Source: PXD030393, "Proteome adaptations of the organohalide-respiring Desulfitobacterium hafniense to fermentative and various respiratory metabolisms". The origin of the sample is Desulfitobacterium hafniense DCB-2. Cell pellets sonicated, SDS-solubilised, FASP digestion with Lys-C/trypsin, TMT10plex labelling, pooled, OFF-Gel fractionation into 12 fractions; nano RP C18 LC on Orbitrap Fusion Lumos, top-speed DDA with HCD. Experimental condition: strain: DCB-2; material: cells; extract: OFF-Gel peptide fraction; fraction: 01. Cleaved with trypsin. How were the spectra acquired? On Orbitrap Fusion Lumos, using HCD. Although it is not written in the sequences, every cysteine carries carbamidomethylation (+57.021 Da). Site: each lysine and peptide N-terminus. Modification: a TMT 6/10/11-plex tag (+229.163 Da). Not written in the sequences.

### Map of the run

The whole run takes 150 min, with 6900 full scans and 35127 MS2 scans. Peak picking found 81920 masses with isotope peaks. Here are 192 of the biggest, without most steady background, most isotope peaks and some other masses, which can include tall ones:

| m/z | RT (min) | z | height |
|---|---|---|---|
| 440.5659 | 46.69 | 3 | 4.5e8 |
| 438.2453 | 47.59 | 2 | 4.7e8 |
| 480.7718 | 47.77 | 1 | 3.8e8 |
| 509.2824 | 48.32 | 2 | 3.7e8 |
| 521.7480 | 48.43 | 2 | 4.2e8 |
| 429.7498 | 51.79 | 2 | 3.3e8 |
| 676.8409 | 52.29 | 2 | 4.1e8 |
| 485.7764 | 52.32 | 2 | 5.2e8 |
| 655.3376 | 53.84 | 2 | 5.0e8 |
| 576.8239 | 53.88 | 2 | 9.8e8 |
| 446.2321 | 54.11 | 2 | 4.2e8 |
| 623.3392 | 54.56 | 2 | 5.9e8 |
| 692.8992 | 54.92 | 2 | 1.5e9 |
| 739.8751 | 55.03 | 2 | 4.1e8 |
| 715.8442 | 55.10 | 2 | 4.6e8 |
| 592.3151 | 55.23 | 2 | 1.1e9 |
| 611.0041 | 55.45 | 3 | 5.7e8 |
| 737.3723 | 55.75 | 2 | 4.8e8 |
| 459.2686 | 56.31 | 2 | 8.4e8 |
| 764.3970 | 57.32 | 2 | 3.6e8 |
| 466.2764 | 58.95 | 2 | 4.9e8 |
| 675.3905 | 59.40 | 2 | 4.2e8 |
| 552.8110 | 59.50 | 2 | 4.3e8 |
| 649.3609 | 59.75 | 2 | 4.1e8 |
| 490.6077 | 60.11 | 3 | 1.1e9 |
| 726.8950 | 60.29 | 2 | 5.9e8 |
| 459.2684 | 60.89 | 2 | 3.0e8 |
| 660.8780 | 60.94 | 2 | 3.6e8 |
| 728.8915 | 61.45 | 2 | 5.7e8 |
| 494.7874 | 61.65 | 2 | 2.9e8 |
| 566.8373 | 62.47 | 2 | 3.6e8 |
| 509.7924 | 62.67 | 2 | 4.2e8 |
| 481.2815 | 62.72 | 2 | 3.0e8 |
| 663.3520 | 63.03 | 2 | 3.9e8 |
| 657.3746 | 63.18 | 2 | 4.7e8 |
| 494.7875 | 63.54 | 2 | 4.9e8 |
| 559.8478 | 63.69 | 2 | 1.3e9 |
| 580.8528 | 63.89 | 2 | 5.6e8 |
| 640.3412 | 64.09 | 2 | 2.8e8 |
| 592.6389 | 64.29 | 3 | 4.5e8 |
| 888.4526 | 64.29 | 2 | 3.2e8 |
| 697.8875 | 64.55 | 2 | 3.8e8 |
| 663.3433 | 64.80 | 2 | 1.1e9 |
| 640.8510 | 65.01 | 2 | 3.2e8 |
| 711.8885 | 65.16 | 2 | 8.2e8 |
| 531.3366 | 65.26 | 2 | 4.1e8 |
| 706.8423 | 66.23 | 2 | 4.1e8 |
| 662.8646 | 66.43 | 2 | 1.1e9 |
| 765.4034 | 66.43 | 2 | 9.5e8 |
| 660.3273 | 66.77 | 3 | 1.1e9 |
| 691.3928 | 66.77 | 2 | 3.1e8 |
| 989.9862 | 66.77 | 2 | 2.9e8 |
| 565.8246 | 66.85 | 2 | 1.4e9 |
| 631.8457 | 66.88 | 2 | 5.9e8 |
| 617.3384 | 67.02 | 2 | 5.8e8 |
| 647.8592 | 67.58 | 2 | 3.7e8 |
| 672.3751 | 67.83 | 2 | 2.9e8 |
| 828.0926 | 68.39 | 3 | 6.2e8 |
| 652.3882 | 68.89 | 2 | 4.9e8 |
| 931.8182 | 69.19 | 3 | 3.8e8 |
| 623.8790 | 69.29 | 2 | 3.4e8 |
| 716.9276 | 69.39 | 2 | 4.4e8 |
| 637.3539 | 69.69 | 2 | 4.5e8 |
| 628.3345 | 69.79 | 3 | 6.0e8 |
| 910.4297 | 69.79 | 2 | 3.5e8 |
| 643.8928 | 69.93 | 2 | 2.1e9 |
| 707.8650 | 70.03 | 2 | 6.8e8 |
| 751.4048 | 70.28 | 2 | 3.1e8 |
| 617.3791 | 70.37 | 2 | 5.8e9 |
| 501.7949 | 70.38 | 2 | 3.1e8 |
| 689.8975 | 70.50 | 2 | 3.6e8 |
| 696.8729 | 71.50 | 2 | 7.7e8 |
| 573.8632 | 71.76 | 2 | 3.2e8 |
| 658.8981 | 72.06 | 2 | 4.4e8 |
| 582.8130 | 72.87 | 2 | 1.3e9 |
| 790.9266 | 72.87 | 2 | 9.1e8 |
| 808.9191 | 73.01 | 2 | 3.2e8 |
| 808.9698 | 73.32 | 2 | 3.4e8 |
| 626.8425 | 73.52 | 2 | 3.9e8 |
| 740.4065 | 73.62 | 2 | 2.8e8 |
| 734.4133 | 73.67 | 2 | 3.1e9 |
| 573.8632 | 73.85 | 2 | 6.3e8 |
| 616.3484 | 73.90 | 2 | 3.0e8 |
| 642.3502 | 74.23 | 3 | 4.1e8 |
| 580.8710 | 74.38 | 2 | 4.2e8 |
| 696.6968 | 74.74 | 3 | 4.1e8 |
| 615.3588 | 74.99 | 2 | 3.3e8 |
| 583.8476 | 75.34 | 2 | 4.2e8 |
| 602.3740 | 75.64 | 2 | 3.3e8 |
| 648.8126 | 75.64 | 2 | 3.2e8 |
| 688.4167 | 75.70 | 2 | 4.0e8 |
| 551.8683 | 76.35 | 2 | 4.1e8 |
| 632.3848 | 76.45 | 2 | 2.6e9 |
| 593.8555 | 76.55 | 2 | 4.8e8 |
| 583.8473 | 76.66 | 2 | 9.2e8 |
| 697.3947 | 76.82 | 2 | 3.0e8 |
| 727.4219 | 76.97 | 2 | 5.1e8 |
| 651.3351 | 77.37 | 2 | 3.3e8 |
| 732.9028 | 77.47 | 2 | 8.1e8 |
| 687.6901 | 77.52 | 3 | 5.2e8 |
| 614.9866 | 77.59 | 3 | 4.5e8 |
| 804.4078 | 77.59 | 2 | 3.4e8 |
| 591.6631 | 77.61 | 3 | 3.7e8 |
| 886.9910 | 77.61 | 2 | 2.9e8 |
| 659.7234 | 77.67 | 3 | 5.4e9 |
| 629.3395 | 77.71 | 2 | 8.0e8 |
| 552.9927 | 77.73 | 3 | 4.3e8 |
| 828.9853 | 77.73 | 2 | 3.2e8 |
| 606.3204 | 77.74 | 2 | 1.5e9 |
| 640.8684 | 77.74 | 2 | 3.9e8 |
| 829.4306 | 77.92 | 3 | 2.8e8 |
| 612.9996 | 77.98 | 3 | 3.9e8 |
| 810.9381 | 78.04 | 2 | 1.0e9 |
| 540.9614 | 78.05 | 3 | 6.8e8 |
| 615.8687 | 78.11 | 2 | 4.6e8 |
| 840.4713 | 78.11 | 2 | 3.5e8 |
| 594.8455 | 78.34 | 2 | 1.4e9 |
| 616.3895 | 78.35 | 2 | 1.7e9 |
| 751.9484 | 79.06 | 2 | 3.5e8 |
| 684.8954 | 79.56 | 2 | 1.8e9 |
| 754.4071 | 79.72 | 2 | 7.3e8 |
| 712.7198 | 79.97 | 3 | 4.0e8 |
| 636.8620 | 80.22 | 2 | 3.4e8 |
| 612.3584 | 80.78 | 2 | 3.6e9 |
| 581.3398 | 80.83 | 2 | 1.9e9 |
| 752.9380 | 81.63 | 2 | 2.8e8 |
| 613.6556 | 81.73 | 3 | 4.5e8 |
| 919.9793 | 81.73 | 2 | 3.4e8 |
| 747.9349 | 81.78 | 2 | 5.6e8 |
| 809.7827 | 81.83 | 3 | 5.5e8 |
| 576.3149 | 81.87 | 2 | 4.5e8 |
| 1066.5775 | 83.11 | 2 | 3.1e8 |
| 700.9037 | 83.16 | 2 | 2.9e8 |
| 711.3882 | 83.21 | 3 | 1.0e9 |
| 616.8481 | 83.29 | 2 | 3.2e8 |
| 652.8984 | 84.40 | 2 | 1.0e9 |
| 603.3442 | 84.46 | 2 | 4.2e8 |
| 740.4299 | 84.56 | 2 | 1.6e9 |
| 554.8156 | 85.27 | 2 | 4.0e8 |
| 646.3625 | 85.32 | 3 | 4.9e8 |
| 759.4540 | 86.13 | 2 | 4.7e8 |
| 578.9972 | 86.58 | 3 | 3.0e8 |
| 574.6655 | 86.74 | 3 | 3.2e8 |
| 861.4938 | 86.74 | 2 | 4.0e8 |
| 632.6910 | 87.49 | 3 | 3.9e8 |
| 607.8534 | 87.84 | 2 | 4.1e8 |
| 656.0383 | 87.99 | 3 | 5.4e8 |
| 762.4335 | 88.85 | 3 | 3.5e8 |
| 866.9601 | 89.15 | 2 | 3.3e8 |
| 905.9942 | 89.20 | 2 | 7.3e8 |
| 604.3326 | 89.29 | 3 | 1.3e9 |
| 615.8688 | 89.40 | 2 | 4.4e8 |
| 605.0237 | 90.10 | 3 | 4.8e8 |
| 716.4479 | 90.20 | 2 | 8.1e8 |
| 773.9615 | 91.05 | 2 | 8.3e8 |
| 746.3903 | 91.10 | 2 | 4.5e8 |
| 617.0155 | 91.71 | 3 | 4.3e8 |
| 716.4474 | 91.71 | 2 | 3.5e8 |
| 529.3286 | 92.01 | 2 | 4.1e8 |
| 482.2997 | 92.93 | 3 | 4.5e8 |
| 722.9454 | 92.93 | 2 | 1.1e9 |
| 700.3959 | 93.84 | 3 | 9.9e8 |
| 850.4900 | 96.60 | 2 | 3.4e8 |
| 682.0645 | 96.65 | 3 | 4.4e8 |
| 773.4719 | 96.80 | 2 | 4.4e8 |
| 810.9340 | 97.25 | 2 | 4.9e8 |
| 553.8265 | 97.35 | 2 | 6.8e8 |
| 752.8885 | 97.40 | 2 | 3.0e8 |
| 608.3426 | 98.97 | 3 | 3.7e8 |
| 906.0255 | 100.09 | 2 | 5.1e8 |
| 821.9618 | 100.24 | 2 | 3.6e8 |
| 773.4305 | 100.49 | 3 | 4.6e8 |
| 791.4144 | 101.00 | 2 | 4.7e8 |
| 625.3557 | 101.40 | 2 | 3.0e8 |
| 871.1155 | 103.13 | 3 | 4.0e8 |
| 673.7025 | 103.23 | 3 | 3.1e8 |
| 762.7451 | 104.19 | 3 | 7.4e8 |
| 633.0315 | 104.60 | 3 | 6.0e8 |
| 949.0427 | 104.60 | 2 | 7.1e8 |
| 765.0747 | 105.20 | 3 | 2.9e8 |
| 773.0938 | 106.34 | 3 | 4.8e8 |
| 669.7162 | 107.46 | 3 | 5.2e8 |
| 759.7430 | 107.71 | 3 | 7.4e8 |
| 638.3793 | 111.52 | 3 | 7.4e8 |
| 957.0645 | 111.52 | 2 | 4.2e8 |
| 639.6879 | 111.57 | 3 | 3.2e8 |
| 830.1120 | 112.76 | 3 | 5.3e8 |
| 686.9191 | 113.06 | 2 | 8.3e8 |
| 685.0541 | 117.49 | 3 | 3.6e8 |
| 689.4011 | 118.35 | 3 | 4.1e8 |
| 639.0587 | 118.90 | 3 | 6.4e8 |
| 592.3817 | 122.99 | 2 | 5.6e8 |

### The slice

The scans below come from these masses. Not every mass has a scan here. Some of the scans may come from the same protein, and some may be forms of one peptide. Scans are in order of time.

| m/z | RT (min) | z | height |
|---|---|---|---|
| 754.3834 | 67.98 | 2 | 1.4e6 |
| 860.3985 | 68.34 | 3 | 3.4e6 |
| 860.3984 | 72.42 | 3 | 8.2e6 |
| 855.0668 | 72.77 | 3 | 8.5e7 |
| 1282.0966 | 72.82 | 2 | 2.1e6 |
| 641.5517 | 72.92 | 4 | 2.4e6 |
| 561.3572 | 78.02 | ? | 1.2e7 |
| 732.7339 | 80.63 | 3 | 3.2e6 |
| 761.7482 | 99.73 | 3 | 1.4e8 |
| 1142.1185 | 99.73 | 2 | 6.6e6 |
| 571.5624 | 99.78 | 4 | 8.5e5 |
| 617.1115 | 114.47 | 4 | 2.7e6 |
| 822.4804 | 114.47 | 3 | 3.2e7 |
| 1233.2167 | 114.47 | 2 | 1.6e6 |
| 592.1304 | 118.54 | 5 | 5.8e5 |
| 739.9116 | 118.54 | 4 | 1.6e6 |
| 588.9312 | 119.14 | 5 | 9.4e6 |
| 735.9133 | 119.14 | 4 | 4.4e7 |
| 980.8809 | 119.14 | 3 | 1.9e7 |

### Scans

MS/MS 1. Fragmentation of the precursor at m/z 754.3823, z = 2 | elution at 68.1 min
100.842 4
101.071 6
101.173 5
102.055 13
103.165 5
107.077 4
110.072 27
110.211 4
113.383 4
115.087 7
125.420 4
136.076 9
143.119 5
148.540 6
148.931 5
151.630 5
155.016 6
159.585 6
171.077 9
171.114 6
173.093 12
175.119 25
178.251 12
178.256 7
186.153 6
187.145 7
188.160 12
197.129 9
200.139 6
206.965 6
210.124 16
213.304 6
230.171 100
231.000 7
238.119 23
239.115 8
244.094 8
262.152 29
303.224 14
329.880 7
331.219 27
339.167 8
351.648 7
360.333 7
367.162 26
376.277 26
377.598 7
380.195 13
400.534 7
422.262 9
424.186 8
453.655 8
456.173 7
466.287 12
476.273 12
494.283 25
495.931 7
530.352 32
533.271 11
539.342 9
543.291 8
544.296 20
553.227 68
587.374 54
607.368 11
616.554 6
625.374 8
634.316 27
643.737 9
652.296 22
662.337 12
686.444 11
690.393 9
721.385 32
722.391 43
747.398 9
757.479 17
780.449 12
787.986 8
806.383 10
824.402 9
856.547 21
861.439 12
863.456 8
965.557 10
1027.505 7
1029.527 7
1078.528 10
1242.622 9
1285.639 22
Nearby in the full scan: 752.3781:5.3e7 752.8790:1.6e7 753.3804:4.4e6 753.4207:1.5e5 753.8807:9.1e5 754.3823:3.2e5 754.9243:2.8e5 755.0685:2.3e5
Identified fragments: no assignments
Call: no peptide assigned

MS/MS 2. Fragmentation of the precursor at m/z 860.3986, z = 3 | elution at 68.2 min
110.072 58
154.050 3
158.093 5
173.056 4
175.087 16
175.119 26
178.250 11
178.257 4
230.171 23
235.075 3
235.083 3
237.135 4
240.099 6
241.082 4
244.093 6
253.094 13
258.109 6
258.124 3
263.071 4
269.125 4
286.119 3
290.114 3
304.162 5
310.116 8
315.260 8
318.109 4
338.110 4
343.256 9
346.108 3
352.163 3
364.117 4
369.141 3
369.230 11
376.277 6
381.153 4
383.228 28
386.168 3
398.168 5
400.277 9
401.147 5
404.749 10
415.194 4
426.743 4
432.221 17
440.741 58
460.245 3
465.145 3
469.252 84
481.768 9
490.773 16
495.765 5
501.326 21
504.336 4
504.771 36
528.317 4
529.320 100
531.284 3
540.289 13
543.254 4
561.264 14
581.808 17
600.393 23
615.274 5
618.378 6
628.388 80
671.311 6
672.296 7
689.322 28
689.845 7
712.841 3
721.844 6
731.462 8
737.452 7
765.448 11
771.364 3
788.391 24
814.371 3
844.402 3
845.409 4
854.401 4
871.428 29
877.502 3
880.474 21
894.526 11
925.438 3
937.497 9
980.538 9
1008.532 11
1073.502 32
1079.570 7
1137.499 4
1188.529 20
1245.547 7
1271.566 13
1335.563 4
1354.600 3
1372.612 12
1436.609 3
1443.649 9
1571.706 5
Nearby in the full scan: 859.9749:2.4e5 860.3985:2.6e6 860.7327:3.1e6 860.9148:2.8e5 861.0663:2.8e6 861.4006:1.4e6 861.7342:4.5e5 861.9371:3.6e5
Identified fragments:
- 175.119: y1
- 304.162: y2
- 432.221: y3
- 561.264: y4
- 689.322: y5
- 788.391: y6
- 1137.499: y8
- 343.256: b1
- 400.277: b2
- 529.320: b3
- 628.388: b4
- 765.448: b5
- 383.228: b5 2+
- 880.474: b6
- 440.741: b6 2+
- 937.497: b7
- 469.252: b7 2+
- 1008.532: b8
- 504.771: b8 2+
- 1079.570: b9
- 540.289: b9 2+
- 721.844: b12 2+
- 158.093: y1-NH3
- 415.194: y3-NH3
- 543.254: y4-H2O
- 671.311: y5-H2O
- 672.296: y5-NH3
- 771.364: y6-NH3
- 1335.563: y10-CH4SO
- 1436.609: y11-CH4SO
- 460.245: b7-H2O 2+
- 495.765: b8-H2O 2+
- 531.284: b9-H2O 2+
- 581.808: b10-H2O 2+
- 712.841: b12-H2O 2+
- 315.260: a1
- 501.326: a3
- 600.393: a4
- 737.452: a5
- 980.538: a8
- 854.401: precursor-H2O 3+
- 173.056: int(DG)
- 235.075: int(M(+15.99)D-CO)
- 237.135: int(VH)
- 240.099: int(QE-H2O)
- 244.093: int(DGA)
- 253.094: int(HD)
- 258.109: int(QE)
- 263.071: int(M(+15.99)D)
- 310.116: int(HDG)
- 346.108: int(TM(+15.99)D-H2O)
- 352.163: int(VHD)
- 364.117: int(TM(+15.99)D)
- 381.153: int(HDGA)
- 386.168: int(QEQ)
- 465.145: int(DW(+31.99)M)
- 110.072: imm. H
- 230.171: tag ion
Call: IGEVHDGAATM(+15.99)DW(+31.99)MVQEQER
Probability correct: 50%
Other possibilities: IGEVHDGAATM(+15.99)DWM(+31.99)VQEQER, 35%
The doubt is over which residue is modified.

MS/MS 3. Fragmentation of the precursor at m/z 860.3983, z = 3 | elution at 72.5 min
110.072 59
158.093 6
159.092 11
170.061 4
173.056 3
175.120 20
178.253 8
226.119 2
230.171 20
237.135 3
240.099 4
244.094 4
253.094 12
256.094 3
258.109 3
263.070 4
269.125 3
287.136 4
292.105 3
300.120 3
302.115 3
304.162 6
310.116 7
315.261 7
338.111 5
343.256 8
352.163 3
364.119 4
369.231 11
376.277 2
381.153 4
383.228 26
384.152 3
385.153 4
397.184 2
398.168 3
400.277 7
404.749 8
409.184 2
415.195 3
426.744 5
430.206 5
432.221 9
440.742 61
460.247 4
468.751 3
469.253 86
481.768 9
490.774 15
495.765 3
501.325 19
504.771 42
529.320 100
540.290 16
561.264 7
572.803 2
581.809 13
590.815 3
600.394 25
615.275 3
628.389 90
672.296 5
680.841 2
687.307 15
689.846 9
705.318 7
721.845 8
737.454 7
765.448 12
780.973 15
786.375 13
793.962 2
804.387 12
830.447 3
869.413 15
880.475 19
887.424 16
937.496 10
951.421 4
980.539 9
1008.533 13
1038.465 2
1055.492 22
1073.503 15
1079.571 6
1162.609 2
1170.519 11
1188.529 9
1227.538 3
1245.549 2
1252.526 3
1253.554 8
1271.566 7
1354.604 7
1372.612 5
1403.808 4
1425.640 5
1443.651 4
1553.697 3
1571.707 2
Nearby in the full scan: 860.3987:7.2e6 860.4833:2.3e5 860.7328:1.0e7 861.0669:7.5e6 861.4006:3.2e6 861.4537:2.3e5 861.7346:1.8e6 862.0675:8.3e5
Identified fragments:
- 175.120: y1
- 304.162: y2
- 432.221: y3
- 561.264: y4
- 951.421: y7
- 1252.526: y9
- 343.256: b1
- 400.277: b2
- 529.320: b3
- 628.389: b4
- 765.448: b5
- 383.228: b5 2+
- 880.475: b6
- 440.742: b6 2+
- 937.496: b7
- 469.253: b7 2+
- 1008.533: b8
- 504.771: b8 2+
- 1079.571: b9
- 540.290: b9 2+
- 590.815: b10 2+
- 721.845: b12 2+
- 158.093: y1-NH3
- 287.136: y2-NH3
- 415.195: y3-NH3
- 672.296: y5-NH3
- 460.247: b7-H2O 2+
- 495.765: b8-H2O 2+
- 1162.609: b10-H2O
- 581.809: b10-H2O 2+
- 315.261: a1
- 501.325: a3
- 600.394: a4
- 737.454: a5
- 980.539: a8
- 173.056: int(DG)
- 237.135: int(VH)
- 240.099: int(QE-H2O)
- 244.094: int(DGA)
- 253.094: int(HD)
- 258.109: int(QE)
- 263.070: int(M(+15.99)D)
- 302.115: int(DW)
- 310.116: int(HDG)
- 352.163: int(VHD)
- 364.119: int(TM(+15.99)D)
- 381.153: int(HDGA)
- 409.184: int(VHDG)
- 110.072: imm. H
- 159.092: imm. W
- 230.171: tag ion
Call: IGEVHDGAATM(+15.99)DWM(+31.99)VQEQER
Probability correct: 85%

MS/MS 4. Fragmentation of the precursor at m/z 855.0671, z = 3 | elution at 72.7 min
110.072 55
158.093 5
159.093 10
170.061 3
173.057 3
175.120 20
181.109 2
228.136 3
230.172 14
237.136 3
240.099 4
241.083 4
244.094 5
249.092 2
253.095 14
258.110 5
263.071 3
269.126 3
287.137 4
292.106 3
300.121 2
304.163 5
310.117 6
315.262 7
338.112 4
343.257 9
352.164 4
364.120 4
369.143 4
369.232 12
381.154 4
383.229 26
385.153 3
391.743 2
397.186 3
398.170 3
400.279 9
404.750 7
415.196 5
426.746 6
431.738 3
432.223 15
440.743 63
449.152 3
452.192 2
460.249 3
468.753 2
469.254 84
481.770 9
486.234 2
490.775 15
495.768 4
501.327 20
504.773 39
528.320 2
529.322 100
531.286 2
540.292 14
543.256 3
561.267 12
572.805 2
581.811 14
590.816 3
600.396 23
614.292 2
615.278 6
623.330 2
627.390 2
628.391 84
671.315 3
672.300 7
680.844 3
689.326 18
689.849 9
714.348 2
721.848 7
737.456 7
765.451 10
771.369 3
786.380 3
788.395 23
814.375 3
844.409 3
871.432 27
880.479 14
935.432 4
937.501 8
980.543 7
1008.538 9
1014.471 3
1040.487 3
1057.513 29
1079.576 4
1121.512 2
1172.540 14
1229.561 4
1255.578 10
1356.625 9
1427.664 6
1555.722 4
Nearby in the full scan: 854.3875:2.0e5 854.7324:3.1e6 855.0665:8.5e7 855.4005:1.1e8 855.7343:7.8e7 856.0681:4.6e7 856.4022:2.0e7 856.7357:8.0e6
Relative to scan 3, this peptide measures about 15.99 Da lighter. Recurring here: scan 3's b9, b9 2+, b10 2+, b12 2+, y1, y2, y3 and y4. Shifted by that mass: that scan's y7 to 935.432.
Identified fragments:
- 175.120: y1
- 304.163: y2
- 432.223: y3
- 561.267: y4
- 689.326: y5
- 788.395: y6
- 935.432: y7
- 1121.512: y8
- 343.257: b1
- 400.279: b2
- 529.322: b3
- 628.391: b4
- 765.451: b5
- 383.229: b5 2+
- 880.479: b6
- 440.743: b6 2+
- 937.501: b7
- 469.254: b7 2+
- 1008.538: b8
- 504.773: b8 2+
- 1079.576: b9
- 540.292: b9 2+
- 590.816: b10 2+
- 721.848: b12 2+
- 158.093: y1-NH3
- 287.137: y2-NH3
- 415.196: y3-NH3
- 543.256: y4-H2O
- 671.315: y5-H2O
- 672.300: y5-NH3
- 771.369: y6-NH3
- 871.432: y7-CH4SO
- 1057.513: y8-CH4SO
- 1172.540: y9-CH4SO
- 431.738: b6-H2O 2+
- 460.249: b7-H2O 2+
- 495.768: b8-H2O 2+
- 531.286: b9-H2O 2+
- 581.811: b10-H2O 2+
- 315.262: a1
- 501.327: a3
- 600.396: a4
- 737.456: a5
- 980.543: a8
- 173.057: int(DG)
- 228.136: int(VQ)
- 237.136: int(VH)
- 240.099: int(QE-H2O)
- 244.094: int(DGA)
- 249.092: int(TM(+15.99))
- 253.095: int(HD)
- 258.110: int(QE)
- 263.071: int(M(+15.99)D)
- 310.117: int(HDG)
- 352.164: int(VHD)
- 364.120: int(TM(+15.99)D)
- 381.154: int(HDGA)
- 449.152: int(M(+15.99)DW)
- 110.072: imm. H
- 159.093: imm. W
- 230.172: tag ion
Call: IGEVHDGAATM(+15.99)DWM(+15.99)VQEQER
Probability correct: 99%

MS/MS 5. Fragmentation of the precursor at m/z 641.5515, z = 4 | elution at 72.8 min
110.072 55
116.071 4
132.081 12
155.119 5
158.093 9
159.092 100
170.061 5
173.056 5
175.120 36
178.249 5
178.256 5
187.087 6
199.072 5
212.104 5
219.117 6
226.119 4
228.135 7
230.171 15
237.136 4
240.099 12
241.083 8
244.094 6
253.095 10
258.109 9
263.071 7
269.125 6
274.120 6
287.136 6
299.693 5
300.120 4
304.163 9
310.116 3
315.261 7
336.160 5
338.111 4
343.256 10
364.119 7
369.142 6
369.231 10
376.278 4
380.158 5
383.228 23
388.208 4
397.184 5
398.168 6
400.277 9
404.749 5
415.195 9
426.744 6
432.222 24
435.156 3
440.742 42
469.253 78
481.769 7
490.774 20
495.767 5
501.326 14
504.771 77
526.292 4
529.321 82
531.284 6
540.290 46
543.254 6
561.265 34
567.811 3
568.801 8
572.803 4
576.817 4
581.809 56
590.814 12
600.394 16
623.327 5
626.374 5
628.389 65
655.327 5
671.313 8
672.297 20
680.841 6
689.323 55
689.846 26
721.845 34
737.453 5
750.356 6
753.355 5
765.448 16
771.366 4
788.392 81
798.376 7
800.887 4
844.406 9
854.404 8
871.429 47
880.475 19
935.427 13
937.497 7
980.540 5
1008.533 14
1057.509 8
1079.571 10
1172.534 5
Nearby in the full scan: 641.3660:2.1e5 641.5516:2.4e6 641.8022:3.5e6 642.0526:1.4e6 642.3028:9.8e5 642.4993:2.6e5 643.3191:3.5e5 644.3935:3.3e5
Same neutral mass as scan 4, in a different charge state and at about the same time. Shared peaks include scan 4's b12 2+, y1, y2, y3, y4, y5, y6 and y7.
Identified fragments:
- 175.120: y1
- 304.163: y2
- 432.222: y3
- 561.265: y4
- 689.323: y5
- 788.392: y6
- 935.427: y7
- 343.256: b1
- 400.277: b2
- 529.321: b3
- 628.389: b4
- 765.448: b5
- 383.228: b5 2+
- 880.475: b6
- 440.742: b6 2+
- 937.497: b7
- 469.253: b7 2+
- 1008.533: b8
- 504.771: b8 2+
- 1079.571: b9
- 540.290: b9 2+
- 590.814: b10 2+
- 721.845: b12 2+
- 158.093: y1-NH3
- 287.136: y2-NH3
- 415.195: y3-NH3
- 543.254: y4-H2O
- 671.313: y5-H2O
- 672.297: y5-NH3
- 336.160: y5-H2O 2+
- 771.366: y6-NH3
- 871.429: y7-CH4SO
- 1057.509: y8-CH4SO
- 1172.534: y9-CH4SO
- 495.767: b8-H2O 2+
- 531.284: b9-H2O 2+
- 581.809: b10-H2O 2+
- 655.327: b11-H2O 2+
- 315.261: a1
- 501.326: a3
- 600.394: a4
- 737.453: a5
- 980.540: a8
- 173.056: int(DG)
- 228.135: int(VQ)
- 237.136: int(VH)
- 240.099: int(QE-H2O)
- 244.094: int(DGA)
- 253.095: int(HD)
- 258.109: int(QE)
- 263.071: int(M(+15.99)D)
- 310.116: int(HDG)
- 364.119: int(TM(+15.99)D)
- 435.156: int(ATM(+15.99)D)
- 110.072: imm. H
- 159.092: imm. W
- 230.171: tag ion
Call: IGEVHDGAATM(+15.99)DWM(+15.99)VQEQER
Probability correct: 99%

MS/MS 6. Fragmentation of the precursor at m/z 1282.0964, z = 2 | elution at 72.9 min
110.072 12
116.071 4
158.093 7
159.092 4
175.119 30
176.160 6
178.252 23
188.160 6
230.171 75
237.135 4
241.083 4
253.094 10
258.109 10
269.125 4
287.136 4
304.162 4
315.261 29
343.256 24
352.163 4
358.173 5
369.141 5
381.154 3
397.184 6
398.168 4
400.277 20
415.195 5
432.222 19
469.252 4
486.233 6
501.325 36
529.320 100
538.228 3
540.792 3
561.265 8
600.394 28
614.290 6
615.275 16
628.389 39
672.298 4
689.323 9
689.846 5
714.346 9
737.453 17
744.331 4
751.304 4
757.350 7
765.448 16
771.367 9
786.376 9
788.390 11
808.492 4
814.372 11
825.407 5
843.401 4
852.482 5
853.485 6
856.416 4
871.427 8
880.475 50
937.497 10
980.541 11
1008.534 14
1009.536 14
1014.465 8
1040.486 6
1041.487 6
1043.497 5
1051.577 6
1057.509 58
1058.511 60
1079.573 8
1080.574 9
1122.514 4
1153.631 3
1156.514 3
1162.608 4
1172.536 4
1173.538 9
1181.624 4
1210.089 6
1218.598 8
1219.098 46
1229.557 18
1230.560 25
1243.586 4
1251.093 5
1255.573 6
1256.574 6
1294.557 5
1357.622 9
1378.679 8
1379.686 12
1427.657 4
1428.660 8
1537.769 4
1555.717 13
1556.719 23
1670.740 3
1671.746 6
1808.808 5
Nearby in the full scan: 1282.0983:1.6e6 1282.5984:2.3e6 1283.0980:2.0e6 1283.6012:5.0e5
The same neutral mass as scan 4, in a different charge state and at about the same time. Recurring here: scan 4's b8, b9, y1, y2, y3, y4, y5 and y6.
Identified fragments:
- 175.119: y1
- 304.162: y2
- 432.222: y3
- 561.265: y4
- 689.323: y5
- 788.390: y6
- 343.256: b1
- 400.277: b2
- 529.320: b3
- 628.389: b4
- 765.448: b5
- 880.475: b6
- 937.497: b7
- 1008.534: b8
- 1079.573: b9
- 158.093: y1-NH3
- 287.136: y2-NH3
- 415.195: y3-NH3
- 672.298: y5-NH3
- 771.367: y6-NH3
- 871.427: y7-CH4SO
- 1057.509: y8-CH4SO
- 1172.536: y9-CH4SO
- 1162.608: b10-H2O
- 1378.679: b12-CH4SO
- 315.261: a1
- 501.325: a3
- 600.394: a4
- 737.453: a5
- 852.482: a6
- 980.541: a8
- 1051.577: a9
- 352.163: int(VHD)
- 381.154: int(HDGA)
- 110.072: imm. H
- 159.092: imm. W
- 230.171: tag ion
- 853.485: a6 isotope
- 1009.536: b8 isotope
- 1058.511: y8-CH4SO isotope
- 1080.574: b9 isotope
- 1379.686: b12-CH4SO isotope
Call: IGEVHDGAATM(+15.99)DWM(+15.99)VQEQER
Probability correct: 99%

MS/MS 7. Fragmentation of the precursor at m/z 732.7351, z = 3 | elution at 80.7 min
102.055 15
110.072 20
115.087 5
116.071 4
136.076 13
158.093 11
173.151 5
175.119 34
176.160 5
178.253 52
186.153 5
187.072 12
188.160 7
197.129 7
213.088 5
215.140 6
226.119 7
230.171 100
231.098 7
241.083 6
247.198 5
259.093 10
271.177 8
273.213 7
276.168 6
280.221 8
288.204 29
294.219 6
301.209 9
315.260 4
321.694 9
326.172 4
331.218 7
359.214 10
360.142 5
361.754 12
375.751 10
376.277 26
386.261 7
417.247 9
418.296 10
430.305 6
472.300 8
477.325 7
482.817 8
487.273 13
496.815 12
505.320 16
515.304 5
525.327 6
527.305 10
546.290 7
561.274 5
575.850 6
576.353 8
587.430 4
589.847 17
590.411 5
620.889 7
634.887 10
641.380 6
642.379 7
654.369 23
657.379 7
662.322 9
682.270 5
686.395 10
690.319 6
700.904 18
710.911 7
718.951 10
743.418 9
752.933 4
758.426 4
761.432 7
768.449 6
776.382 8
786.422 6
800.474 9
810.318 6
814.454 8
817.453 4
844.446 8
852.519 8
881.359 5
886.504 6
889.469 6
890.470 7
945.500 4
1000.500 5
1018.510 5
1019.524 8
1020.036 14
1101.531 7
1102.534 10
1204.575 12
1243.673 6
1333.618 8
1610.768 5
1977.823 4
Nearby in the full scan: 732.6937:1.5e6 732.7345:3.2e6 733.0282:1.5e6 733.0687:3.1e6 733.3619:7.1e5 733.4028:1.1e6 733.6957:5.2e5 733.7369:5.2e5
Identified fragments:
- 175.119: y1
- 288.204: y2
- 417.247: y3
- 546.290: y4
- 776.382: y6
- 889.469: y7
- 1018.510: y8
- 1204.575: y10
- 1333.618: y11
- 587.430: b1
- 294.219: b1 2+
- 375.751: b2 2+
- 496.815: b4 2+
- 525.327: b5 2+
- 589.847: b6 2+
- 654.369: b7 2+
- 710.911: b8 2+
- 761.432: b9 2+
- 890.470: b11 2+
- 158.093: y1-NH3
- 271.177: y2-NH3
- 1000.500: y8-H2O
- 360.142: int(TEE)
- 102.055: imm. E
- 136.076: imm. Y
- 230.171: tag ion
Call: KYLEGEELTEEEIR
Probability correct: 99%

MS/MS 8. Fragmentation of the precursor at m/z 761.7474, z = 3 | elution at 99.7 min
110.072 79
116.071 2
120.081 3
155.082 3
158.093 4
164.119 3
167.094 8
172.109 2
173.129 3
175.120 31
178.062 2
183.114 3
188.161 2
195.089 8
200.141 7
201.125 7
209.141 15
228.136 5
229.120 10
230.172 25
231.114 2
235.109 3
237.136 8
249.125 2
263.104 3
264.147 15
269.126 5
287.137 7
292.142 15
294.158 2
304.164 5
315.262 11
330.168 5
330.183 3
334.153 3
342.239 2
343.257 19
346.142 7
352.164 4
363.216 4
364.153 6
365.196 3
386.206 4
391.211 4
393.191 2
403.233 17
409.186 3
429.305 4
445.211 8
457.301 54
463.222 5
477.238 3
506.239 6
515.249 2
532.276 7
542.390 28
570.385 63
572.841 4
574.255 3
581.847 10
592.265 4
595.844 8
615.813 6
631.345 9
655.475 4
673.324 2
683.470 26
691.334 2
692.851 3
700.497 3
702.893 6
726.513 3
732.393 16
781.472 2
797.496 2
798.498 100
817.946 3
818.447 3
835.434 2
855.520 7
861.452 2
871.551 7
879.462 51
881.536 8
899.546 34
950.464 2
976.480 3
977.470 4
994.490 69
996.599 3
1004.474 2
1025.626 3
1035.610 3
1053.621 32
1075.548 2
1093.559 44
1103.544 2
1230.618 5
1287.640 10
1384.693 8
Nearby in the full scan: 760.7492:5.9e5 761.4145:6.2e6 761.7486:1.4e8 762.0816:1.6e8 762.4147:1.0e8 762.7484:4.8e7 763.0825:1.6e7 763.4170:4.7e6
Identified fragments:
- 175.120: y1
- 304.164: y2
- 403.233: y3
- 532.276: y4
- 631.345: y5
- 732.393: y6
- 879.462: y7
- 994.490: y8
- 1093.559: y9
- 1230.618: y10
- 615.813: y10 2+
- 1287.640: y11
- 1384.693: y12
- 692.851: y12 2+
- 343.257: b1
- 457.301: b2
- 570.385: b3
- 683.470: b4
- 798.498: b5
- 899.546: b6
- 996.599: b7
- 1053.621: b8
- 595.844: b9 2+
- 702.893: b11 2+
- 158.093: y1-NH3
- 287.137: y2-NH3
- 386.206: y3-NH3
- 515.249: y4-NH3
- 861.452: y7-H2O
- 976.480: y8-H2O
- 977.470: y8-NH3
- 1075.548: y9-H2O
- 781.472: b5-NH3
- 881.536: b6-H2O
- 1035.610: b8-H2O
- 817.946: b13-H2O 2+
- 315.262: a1
- 429.305: a2
- 542.390: a3
- 655.475: a4
- 871.551: a6
- 1025.626: a8
- 155.082: int(PG)
- 167.094: int(GH-CO)
- 173.129: int(TV-CO)
- 183.114: int(TV-H2O)
- 195.089: int(GH)
- 200.141: int(NI-CO)
- 201.125: int(TV)
- 209.141: int(HV-CO)
- 228.136: int(NI)
- 229.120: int(ID)
- 231.114: int(FT-H2O)
- 235.109: int(DF-CO)
- 237.136: int(HV)
- 249.125: int(FT)
- 263.104: int(DF)
- 292.142: int(PGH)
- 294.158: int(GHV)
- 330.168: int(IDT)
- 346.142: int(DFT-H2O)
- 352.164: int(HVD)
- 364.153: int(DFT)
- 391.211: int(PGHV)
- 393.191: int(TPGH)
- 409.186: int(GHVD)
- 463.222: int(VDFT)
- 477.238: int(FTVE)
- 506.239: int(PGHVD)
- 110.072: imm. H
- 120.081: imm. F
- 230.172: tag ion
- 818.447: b13-H2O 2+ isotope
Call: INIIDTPGHVDFTVEVER
Probability correct: 99%

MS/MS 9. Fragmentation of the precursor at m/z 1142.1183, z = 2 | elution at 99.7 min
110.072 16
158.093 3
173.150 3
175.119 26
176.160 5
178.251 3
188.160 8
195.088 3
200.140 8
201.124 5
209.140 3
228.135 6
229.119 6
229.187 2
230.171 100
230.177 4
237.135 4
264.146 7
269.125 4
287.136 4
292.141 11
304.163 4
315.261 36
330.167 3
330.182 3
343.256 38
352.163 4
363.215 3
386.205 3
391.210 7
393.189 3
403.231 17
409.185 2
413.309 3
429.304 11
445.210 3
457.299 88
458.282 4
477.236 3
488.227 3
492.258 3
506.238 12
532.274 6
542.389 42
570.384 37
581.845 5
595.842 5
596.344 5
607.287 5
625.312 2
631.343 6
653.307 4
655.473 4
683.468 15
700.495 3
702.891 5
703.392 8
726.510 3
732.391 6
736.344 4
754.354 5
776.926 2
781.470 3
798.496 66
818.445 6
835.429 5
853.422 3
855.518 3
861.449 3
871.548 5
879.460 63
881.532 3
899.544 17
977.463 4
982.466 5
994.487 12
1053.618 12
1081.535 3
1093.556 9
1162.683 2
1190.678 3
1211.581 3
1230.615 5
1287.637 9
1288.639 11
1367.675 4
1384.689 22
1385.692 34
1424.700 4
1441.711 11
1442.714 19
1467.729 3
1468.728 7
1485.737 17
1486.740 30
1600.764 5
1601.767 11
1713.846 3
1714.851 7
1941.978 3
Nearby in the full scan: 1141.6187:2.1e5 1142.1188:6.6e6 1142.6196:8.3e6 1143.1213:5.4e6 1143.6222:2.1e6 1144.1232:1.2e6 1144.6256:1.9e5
The same neutral mass as scan 8, at another charge and at about the same time. The peaks in common include that scan's y5, y6, y7, y8, y9, y10, y11 and y12.
Identified fragments:
- 175.119: y1
- 304.163: y2
- 403.231: y3
- 532.274: y4
- 631.343: y5
- 732.391: y6
- 879.460: y7
- 994.487: y8
- 1093.556: y9
- 1230.615: y10
- 1287.637: y11
- 1384.689: y12
- 1485.737: y13
- 1600.764: y14
- 1713.846: y15
- 343.256: b1
- 457.299: b2
- 570.384: b3
- 683.468: b4
- 798.496: b5
- 899.544: b6
- 1053.618: b8
- 1190.678: b9
- 595.842: b9 2+
- 702.891: b11 2+
- 158.093: y1-NH3
- 287.136: y2-NH3
- 386.205: y3-NH3
- 861.449: y7-H2O
- 977.463: y8-NH3
- 1367.675: y12-NH3
- 1467.729: y13-H2O
- 781.470: b5-NH3
- 881.532: b6-H2O
- 315.261: a1
- 429.304: a2
- 542.389: a3
- 655.473: a4
- 871.548: a6
- 1162.683: a9
- 195.088: int(GH)
- 200.140: int(NI-CO)
- 201.124: int(TV)
- 209.140: int(HV-CO)
- 228.135: int(NI)
- 229.119: int(ID)
- 237.135: int(HV)
- 292.141: int(PGH)
- 330.167: int(IDT)
- 352.163: int(HVD)
- 391.210: int(PGHV)
- 393.189: int(TPGH)
- 409.185: int(GHVD)
- 477.236: int(FTVE)
- 506.238: int(PGHVD)
- 653.307: int(PGHVDF)
- 110.072: imm. H
- 230.171: tag ion
- 596.344: b9 2+ isotope
- 703.392: b11 2+ isotope
- 1288.639: y11 isotope
- 1385.692: y12 isotope
- 1486.740: y13 isotope
Call: INIIDTPGHVDFTVEVER
Probability correct: 99%

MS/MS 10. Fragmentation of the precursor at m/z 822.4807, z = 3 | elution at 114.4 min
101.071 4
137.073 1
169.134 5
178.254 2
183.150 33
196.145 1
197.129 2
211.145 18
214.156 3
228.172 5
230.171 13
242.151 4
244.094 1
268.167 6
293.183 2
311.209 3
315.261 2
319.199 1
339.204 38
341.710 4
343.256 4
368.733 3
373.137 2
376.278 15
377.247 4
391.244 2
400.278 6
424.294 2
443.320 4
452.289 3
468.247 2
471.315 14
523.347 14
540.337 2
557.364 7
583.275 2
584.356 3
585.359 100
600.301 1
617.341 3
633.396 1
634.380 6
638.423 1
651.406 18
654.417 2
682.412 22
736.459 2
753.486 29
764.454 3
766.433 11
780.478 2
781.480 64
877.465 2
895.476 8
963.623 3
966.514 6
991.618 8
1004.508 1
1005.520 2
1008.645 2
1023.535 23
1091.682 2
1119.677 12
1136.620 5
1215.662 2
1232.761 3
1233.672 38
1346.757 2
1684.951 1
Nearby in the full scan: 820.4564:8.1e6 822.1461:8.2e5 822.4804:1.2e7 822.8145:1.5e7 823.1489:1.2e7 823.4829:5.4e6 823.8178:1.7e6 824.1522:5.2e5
Identified fragments:
- 376.278: y1
- 523.347: y2
- 651.406: y3
- 766.433: y4
- 895.476: y5
- 966.514: y6
- 1023.535: y7
- 1136.620: y8
- 1233.672: y9
- 617.341: y9 2+
- 1346.757: y10
- 1684.951: y13
- 343.256: b1
- 400.278: b2
- 471.315: b3
- 585.359: b4
- 682.412: b5
- 781.480: b6
- 991.618: b8
- 1119.677: b9
- 1232.761: b10
- 633.396: y3-H2O
- 634.380: y3-NH3
- 877.465: y5-H2O
- 1005.520: y7-H2O
- 1215.662: y9-H2O
- 764.454: b6-NH3
- 315.261: a1
- 443.320: a3
- 557.364: a4
- 654.417: a5
- 753.486: a6
- 963.623: a8
- 1091.682: a9
- 169.134: int(PV-CO)
- 183.150: int(PI-CO)
- 197.129: int(PV)
- 211.145: int(PI)
- 214.156: int(IQ-CO)
- 242.151: int(IQ)
- 244.094: int(DQ)
- 268.167: int(PIG)
- 339.204: int(PIQ)
- 373.137: int(EDQ)
- 452.289: int(PIQI)
- 468.247: int(PIGAE)
- 583.275: int(PIGAED)
- 101.071: imm. Q
- 230.171: tag ion
Call: LGANPVPIQIPIGAEDQFK
Probability correct: 99%

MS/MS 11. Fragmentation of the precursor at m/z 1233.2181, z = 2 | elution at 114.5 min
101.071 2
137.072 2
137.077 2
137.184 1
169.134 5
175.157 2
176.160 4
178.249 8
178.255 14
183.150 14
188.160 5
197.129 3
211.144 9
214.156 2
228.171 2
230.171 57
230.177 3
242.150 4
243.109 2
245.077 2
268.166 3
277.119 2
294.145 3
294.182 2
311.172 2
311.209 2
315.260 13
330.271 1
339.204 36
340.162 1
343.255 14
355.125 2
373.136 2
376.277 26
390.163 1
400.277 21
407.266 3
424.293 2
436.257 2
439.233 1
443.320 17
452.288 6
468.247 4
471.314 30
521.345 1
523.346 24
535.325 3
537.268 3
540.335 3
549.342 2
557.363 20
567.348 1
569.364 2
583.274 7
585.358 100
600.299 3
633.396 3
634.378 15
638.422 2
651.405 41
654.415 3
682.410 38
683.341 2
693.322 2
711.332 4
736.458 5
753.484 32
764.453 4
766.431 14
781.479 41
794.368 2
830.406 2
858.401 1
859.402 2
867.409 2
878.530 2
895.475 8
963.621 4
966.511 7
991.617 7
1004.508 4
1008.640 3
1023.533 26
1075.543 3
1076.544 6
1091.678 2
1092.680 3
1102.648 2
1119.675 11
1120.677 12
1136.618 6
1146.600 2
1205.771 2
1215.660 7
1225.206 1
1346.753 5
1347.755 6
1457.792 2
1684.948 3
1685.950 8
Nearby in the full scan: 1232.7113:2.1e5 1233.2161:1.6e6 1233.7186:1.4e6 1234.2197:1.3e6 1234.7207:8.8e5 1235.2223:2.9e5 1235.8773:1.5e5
Same neutral mass as scan 10, in a different charge state and at about the same time. The peaks in common include that scan's y3, y4, y5, y6, y7, y8, y10 and y13.
Identified fragments:
- 376.277: y1
- 523.346: y2
- 651.405: y3
- 766.431: y4
- 895.475: y5
- 966.511: y6
- 1023.533: y7
- 1136.618: y8
- 1346.753: y10
- 1684.948: y13
- 343.255: b1
- 400.277: b2
- 471.314: b3
- 585.358: b4
- 682.410: b5
- 781.479: b6
- 878.530: b7
- 991.617: b8
- 1119.675: b9
- 633.396: y3-H2O
- 634.378: y3-NH3
- 1215.660: y9-H2O
- 1457.792: y11-NH3
- 567.348: b4-H2O
- 764.453: b6-NH3
- 1102.648: b9-NH3
- 315.260: a1
- 443.320: a3
- 557.363: a4
- 654.415: a5
- 753.484: a6
- 963.621: a8
- 1091.678: a9
- 169.134: int(PV-CO)
- 183.150: int(PI-CO)
- 197.129: int(PV)
- 211.144: int(PI)
- 214.156: int(IQ-CO)
- 242.150: int(IQ)
- 243.109: int(GAN)
- 245.077: int(ED)
- 268.166: int(PIG)
- 294.182: int(PVP)
- 311.172: int(NPV)
- 339.204: int(PIQ)
- 340.162: int(GANP)
- 355.125: int(EDQ-H2O)
- 373.136: int(EDQ)
- 407.266: int(PVPI)
- 452.288: int(PIQI)
- 468.247: int(PIGAE)
- 535.325: int(PVPIQ)
- 549.342: int(PIQIP)
- 583.274: int(PIGAED)
- 101.071: imm. Q
- 230.171: tag ion
- 1092.680: a9 isotope
- 1120.677: b9 isotope
- 1347.755: y10 isotope
Call: LGANPVPIQIPIGAEDQFK
Probability correct: 99%

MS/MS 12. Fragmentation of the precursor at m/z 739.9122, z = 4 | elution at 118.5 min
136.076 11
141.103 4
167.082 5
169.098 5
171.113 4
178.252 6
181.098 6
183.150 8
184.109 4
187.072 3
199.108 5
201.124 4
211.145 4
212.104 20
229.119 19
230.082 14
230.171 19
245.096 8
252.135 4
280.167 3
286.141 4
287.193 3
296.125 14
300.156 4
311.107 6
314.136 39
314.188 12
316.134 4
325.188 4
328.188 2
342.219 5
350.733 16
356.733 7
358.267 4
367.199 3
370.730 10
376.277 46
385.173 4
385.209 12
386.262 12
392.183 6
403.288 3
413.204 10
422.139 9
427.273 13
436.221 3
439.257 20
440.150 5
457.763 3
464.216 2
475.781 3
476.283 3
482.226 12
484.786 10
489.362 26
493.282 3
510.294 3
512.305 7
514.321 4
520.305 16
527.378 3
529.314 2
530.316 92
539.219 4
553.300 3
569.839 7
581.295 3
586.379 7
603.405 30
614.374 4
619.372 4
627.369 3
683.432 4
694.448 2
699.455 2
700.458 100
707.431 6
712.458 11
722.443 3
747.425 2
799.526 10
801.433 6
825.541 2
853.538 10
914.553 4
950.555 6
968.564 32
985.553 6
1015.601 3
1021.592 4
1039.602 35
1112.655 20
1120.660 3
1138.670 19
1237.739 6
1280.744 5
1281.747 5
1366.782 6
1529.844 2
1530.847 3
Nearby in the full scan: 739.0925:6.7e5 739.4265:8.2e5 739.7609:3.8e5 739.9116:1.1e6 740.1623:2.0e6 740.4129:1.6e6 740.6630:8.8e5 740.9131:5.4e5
Identified fragments:
- 376.277: y1
- 489.362: y2
- 603.405: y3
- 700.458: y4
- 350.733: y4 2+
- 799.526: y5
- 914.553: y6
- 1015.601: y7
- 1112.655: y8
- 1280.744: y10
- 287.193: b1
- 386.262: b2
- 514.321: b3
- 627.369: b4
- 853.538: b6
- 968.564: b7
- 1039.602: b8
- 1138.670: b9
- 1237.739: b10
- 1366.782: b11
- 1529.844: b12
- 586.379: y3-NH3
- 683.432: y4-NH3
- 342.219: y4-NH3 2+
- 722.443: b5-H2O
- 950.555: b7-H2O
- 1021.592: b8-H2O
- 1120.660: b9-H2O
- 358.267: a2
- 825.541: a6
- 141.103: int(PA-CO)
- 169.098: int(PA)
- 171.113: int(AV)
- 181.098: int(PT-H2O)
- 184.109: int(PN-CO)
- 187.072: int(DA)
- 199.108: int(PT)
- 201.124: int(LD-CO)
- 212.104: int(PN)
- 229.119: int(LD)
- 245.096: int(M(+15.99)P)
- 286.141: int(DAV)
- 296.125: int(PTD-H2O)
- 300.156: int(LDA)
- 311.107: int(YM(+15.99))
- 314.136: int(PTD)
- 316.134: int(M(+15.99)PA)
- 325.188: int(PNI)
- 328.188: int(VVE)
- 367.199: int(PAPT)
- 385.173: int(APTD)
- 385.209: int(DAVV)
- 392.183: int(VEY)
- 413.204: int(PTDV)
- 422.139: int(EYM(+15.99)-H2O)
- 440.150: int(EYM(+15.99))
- 482.226: int(PAPTD)
- 539.219: int(VEYM(+15.99))
- 581.295: int(PAPTDV)
- 136.076: imm. Y
- 230.171: tag ion
- 1281.747: y10 isotope
- 1530.847: b12 isotope
Call: GVQP(+15.99)LLDAVVEYM(+15.99)PAPTDVPNIK
Probability correct: 60%

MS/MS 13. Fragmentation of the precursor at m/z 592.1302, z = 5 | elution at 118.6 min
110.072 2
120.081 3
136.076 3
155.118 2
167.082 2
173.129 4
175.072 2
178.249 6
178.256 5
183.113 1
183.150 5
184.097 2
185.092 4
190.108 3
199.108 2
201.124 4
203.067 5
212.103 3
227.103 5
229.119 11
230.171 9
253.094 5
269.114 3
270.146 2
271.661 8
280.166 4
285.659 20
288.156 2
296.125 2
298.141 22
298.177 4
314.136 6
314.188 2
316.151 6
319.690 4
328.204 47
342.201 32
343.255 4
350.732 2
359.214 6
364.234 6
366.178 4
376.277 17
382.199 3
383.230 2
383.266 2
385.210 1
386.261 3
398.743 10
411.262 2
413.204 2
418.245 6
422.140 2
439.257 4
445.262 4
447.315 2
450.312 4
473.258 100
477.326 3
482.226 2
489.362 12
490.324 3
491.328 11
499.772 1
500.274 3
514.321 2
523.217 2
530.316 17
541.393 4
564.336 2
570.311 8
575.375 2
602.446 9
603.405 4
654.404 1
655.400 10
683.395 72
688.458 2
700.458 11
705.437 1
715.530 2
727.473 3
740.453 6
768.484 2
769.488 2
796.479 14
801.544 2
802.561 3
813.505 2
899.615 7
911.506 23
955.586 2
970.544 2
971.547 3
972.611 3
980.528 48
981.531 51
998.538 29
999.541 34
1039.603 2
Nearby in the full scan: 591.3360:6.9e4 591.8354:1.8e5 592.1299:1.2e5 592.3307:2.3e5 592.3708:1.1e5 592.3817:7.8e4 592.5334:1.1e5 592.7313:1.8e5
Identified fragments:
- 376.277: y1
- 489.362: y2
- 603.405: y3
- 700.458: y4
- 350.732: y4 2+
- 386.261: b2
- 514.321: b3
- 740.453: b5
- 1039.603: b8
- 136.076: imm. Y
- 230.171: tag ion
Call: GVQP(+15.99)LLDAVVEYM(+15.99)PAPTDVPNIK
Probability correct: 25%

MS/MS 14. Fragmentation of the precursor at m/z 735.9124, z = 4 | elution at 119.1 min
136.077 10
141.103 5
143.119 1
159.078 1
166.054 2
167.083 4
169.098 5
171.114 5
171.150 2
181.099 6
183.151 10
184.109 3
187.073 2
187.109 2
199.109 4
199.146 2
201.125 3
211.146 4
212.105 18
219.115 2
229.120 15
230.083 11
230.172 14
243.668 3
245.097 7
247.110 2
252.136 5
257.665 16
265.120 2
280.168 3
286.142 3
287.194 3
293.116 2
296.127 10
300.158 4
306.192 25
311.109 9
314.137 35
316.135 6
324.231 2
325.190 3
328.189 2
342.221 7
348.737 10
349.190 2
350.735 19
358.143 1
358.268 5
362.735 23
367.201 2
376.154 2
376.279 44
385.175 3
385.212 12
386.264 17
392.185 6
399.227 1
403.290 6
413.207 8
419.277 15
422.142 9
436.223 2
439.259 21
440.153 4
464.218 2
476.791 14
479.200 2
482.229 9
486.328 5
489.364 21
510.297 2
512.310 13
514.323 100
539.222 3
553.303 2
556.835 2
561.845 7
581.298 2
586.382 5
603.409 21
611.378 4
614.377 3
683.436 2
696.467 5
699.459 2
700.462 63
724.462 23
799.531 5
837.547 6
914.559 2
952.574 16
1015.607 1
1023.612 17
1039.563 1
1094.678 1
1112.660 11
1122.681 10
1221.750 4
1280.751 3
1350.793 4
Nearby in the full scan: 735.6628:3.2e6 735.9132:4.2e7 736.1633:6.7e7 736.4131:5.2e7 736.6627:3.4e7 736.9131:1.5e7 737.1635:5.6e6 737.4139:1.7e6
Identified fragments:
- 376.279: y1
- 489.364: y2
- 603.409: y3
- 700.462: y4
- 350.735: y4 2+
- 799.531: y5
- 914.559: y6
- 1015.607: y7
- 1112.660: y8
- 556.835: y8 2+
- 1280.751: y10
- 287.194: b1
- 386.264: b2
- 514.323: b3
- 611.378: b4
- 724.462: b5
- 837.547: b6
- 952.574: b7
- 1023.612: b8
- 1122.681: b9
- 1221.750: b10
- 1350.793: b11
- 586.382: y3-NH3
- 683.436: y4-NH3
- 342.221: y4-NH3 2+
- 358.268: a2
- 486.328: a3
- 696.467: a5
- 141.103: int(PA-CO)
- 143.119: int(AV-CO)
- 159.078: int(DA-CO)
- 169.098: int(PA)
- 171.114: int(AV)
- 171.150: int(VV-CO)
- 181.099: int(PT-H2O)
- 183.151: int(PL-CO)
- 184.109: int(PN-CO)
- 187.073: int(DA)
- 199.109: int(PT)
- 199.146: int(VV)
- 201.125: int(LD-CO)
- 211.146: int(PL)
- 212.105: int(PN)
- 229.120: int(LD)
- 245.097: int(M(+15.99)P)
- 265.120: int(EY-CO)
- 286.142: int(DAV)
- 293.116: int(EY)
- 296.127: int(PTD-H2O)
- 300.158: int(LDA)
- 311.109: int(YM(+15.99))
- 314.137: int(PTD)
- 316.135: int(M(+15.99)PA)
- 324.231: int(PLL)
- 325.190: int(VQP)
- 328.189: int(VVE)
- 367.201: int(PAPT)
- 385.175: int(APTD)
- 385.212: int(DAVV)
- 392.185: int(VEY)
- 399.227: int(LDAV)
- 413.207: int(PTDV)
- 422.142: int(EYM(+15.99)-H2O)
- 439.259: int(PLLD)
- 440.153: int(EYM(+15.99))
- 479.200: int(YM(+15.99)PA)
- 482.229: int(PAPTD)
- 510.297: int(PLLDA)
- 539.222: int(VEYM(+15.99))
- 581.298: int(PAPTDV)
- 136.077: imm. Y
- 230.172: tag ion
Call: GVQPLLDAVVEYM(+15.99)PAPTDVPNIK
Probability correct: 99%

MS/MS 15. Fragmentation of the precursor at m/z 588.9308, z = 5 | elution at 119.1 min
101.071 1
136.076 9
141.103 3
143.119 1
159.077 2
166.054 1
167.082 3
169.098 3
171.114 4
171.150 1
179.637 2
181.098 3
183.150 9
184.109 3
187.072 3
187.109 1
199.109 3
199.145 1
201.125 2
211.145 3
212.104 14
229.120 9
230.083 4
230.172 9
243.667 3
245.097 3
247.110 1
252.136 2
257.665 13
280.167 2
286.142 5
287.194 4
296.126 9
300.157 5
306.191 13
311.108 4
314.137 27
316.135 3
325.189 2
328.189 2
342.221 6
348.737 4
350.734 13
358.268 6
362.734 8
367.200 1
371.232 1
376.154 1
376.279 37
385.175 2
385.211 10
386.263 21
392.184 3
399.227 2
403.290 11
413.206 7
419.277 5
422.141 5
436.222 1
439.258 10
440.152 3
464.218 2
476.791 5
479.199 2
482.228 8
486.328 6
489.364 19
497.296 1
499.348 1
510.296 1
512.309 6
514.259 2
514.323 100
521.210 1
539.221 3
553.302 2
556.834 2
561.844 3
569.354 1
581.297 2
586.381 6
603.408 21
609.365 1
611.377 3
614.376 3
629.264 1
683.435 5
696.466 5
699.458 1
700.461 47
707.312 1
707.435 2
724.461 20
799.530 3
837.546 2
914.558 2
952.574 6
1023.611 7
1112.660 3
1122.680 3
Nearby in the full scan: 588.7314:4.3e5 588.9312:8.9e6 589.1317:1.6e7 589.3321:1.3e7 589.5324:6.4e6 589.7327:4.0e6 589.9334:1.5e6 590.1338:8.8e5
The same neutral mass as scan 14, at another charge and at about the same time. Shared peaks include scan 14's y2, y3, y4, y4 2+, y5, y6, y8 and y8 2+.
Identified fragments:
- 376.279: y1
- 489.364: y2
- 603.408: y3
- 700.461: y4
- 350.734: y4 2+
- 799.530: y5
- 914.558: y6
- 1112.660: y8
- 556.834: y8 2+
- 287.194: b1
- 386.263: b2
- 514.323: b3
- 611.377: b4
- 724.461: b5
- 837.546: b6
- 952.574: b7
- 1023.611: b8
- 1122.680: b9
- 586.381: y3-NH3
- 683.435: y4-NH3
- 342.221: y4-NH3 2+
- 497.296: b3-NH3
- 707.435: b5-NH3
- 358.268: a2
- 486.328: a3
- 696.466: a5
- 141.103: int(PA-CO)
- 143.119: int(AV-CO)
- 159.077: int(DA-CO)
- 169.098: int(PA)
- 171.114: int(AV)
- 171.150: int(VV-CO)
- 181.098: int(PT-H2O)
- 183.150: int(PL-CO)
- 184.109: int(PN-CO)
- 187.072: int(DA)
- 199.109: int(PT)
- 199.145: int(VV)
- 201.125: int(LD-CO)
- 211.145: int(PL)
- 212.104: int(PN)
- 229.120: int(LD)
- 245.097: int(M(+15.99)P)
- 286.142: int(DAV)
- 296.126: int(PTD-H2O)
- 300.157: int(LDA)
- 311.108: int(YM(+15.99))
- 314.137: int(PTD)
- 316.135: int(M(+15.99)PA)
- 325.189: int(VQP)
- 328.189: int(VVE)
- 367.200: int(PAPT)
- 385.175: int(APTD)
- 385.211: int(DAVV)
- 392.184: int(VEY)
- 399.227: int(LDAV)
- 413.206: int(PTDV)
- 422.141: int(EYM(+15.99)-H2O)
- 439.258: int(PLLD)
- 440.152: int(EYM(+15.99))
- 479.199: int(YM(+15.99)PA)
- 482.228: int(PAPTD)
- 510.296: int(PLLDA)
- 539.221: int(VEYM(+15.99))
- 581.297: int(PAPTDV)
- 609.365: int(PLLDAV)
- 101.071: imm. Q
- 136.076: imm. Y
- 230.172: tag ion
Call: GVQPLLDAVVEYM(+15.99)PAPTDVPNIK
Probability correct: 99%

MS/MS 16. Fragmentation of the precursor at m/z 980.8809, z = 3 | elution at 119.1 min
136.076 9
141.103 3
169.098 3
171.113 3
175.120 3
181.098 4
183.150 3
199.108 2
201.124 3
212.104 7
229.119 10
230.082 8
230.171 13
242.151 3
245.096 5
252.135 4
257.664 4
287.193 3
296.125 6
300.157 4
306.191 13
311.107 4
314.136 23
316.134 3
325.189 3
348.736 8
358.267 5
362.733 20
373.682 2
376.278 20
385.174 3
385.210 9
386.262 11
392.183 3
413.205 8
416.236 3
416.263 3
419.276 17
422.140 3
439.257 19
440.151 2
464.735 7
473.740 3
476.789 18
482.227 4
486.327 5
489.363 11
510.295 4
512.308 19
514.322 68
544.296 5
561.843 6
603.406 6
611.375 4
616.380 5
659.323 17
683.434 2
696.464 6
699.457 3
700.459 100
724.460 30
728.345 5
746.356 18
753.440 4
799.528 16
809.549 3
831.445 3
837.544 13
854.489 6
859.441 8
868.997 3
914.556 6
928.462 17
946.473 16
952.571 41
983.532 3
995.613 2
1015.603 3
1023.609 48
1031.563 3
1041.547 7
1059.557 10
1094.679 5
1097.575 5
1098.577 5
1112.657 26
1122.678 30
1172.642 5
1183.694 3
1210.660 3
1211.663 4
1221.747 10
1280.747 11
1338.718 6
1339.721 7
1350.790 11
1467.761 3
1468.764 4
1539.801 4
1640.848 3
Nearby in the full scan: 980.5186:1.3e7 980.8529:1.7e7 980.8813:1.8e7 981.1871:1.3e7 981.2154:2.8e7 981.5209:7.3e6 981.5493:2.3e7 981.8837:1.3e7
Same neutral mass as scan 14, in a different charge state and at about the same time. Shared peaks include that scan's y2, y3, y4, y5, y6, y7, y8 and y10.
Identified fragments:
- 376.278: y1
- 489.363: y2
- 603.406: y3
- 700.459: y4
- 799.528: y5
- 914.556: y6
- 1015.603: y7
- 1112.657: y8
- 1183.694: y9
- 1280.747: y10
- 287.193: b1
- 386.262: b2
- 514.322: b3
- 611.375: b4
- 724.460: b5
- 837.544: b6
- 952.571: b7
- 1023.609: b8
- 1122.678: b9
- 1221.747: b10
- 1350.790: b11
- 683.434: y4-NH3
- 358.267: a2
- 486.327: a3
- 696.464: a5
- 809.549: a6
- 995.613: a8
- 1094.679: a9
- 141.103: int(PA-CO)
- 169.098: int(PA)
- 171.113: int(AV)
- 181.098: int(PT-H2O)
- 199.108: int(PT)
- 201.124: int(LD-CO)
- 212.104: int(PN)
- 229.119: int(LD)
- 245.096: int(M(+15.99)P)
- 296.125: int(PTD-H2O)
- 300.157: int(LDA)
- 311.107: int(YM(+15.99))
- 314.136: int(PTD)
- 316.134: int(M(+15.99)PA)
- 325.189: int(VQP)
- 385.174: int(APTD)
- 385.210: int(DAVV)
- 392.183: int(VEY)
- 413.205: int(PTDV)
- 422.140: int(EYM(+15.99)-H2O)
- 439.257: int(PLLD)
- 440.151: int(EYM(+15.99))
- 482.227: int(PAPTD)
- 510.295: int(PLLDA)
- 136.076: imm. Y
- 230.171: tag ion
Call: GVQPLLDAVVEYM(+15.99)PAPTDVPNIK
Probability correct: 99%

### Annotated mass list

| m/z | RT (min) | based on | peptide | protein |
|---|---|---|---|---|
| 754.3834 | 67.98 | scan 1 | unlabelled | - |
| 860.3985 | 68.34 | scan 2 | IGEVHDGAATM(+15.99)DW(+31.99)MVQEQER (site uncertain) | fusA |
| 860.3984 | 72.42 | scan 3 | IGEVHDGAATM(+15.99)DWM(+31.99)VQEQER | fusA |
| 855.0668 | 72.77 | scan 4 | IGEVHDGAATM(+15.99)DWM(+15.99)VQEQER | fusA |
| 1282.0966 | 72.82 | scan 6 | IGEVHDGAATM(+15.99)DWM(+15.99)VQEQER | fusA |
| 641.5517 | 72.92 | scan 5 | IGEVHDGAATM(+15.99)DWM(+15.99)VQEQER | fusA |
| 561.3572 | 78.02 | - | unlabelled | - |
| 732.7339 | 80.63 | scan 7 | KYLEGEELTEEEIR | fusA |
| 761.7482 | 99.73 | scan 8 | INIIDTPGHVDFTVEVER | fusA |
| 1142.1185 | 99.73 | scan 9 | INIIDTPGHVDFTVEVER | fusA |
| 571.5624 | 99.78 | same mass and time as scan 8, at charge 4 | INIIDTPGHVDFTVEVER | fusA |
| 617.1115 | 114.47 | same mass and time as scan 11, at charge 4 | LGANPVPIQIPIGAEDQFK | fusA |
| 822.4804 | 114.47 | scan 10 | LGANPVPIQIPIGAEDQFK | fusA |
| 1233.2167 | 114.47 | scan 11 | LGANPVPIQIPIGAEDQFK | fusA |
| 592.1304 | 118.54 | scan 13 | GVQP(+15.99)LLDAVVEYM(+15.99)PAPTDVPNIK (only a guess) | fusA, if the peptide is right |
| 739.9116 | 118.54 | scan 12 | GVQP(+15.99)LLDAVVEYM(+15.99)PAPTDVPNIK (uncertain) | fusA, if the peptide is right |
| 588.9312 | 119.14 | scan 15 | GVQPLLDAVVEYM(+15.99)PAPTDVPNIK | fusA |
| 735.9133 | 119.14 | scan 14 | GVQPLLDAVVEYM(+15.99)PAPTDVPNIK | fusA |
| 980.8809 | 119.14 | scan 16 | GVQPLLDAVVEYM(+15.99)PAPTDVPNIK | fusA |

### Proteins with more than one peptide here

- Scans 2, 3, 4, 5, 6, 7, 8, 9, 10, 11, 14, 15 and 16: 5 peptides of Elongation factor G (fusA, B8G1W3). These scans cover residues 40-59, 77-94, 155-173, 228-241 and 266-288 of its 692 residues. Scans 12 and 13 may belong here too.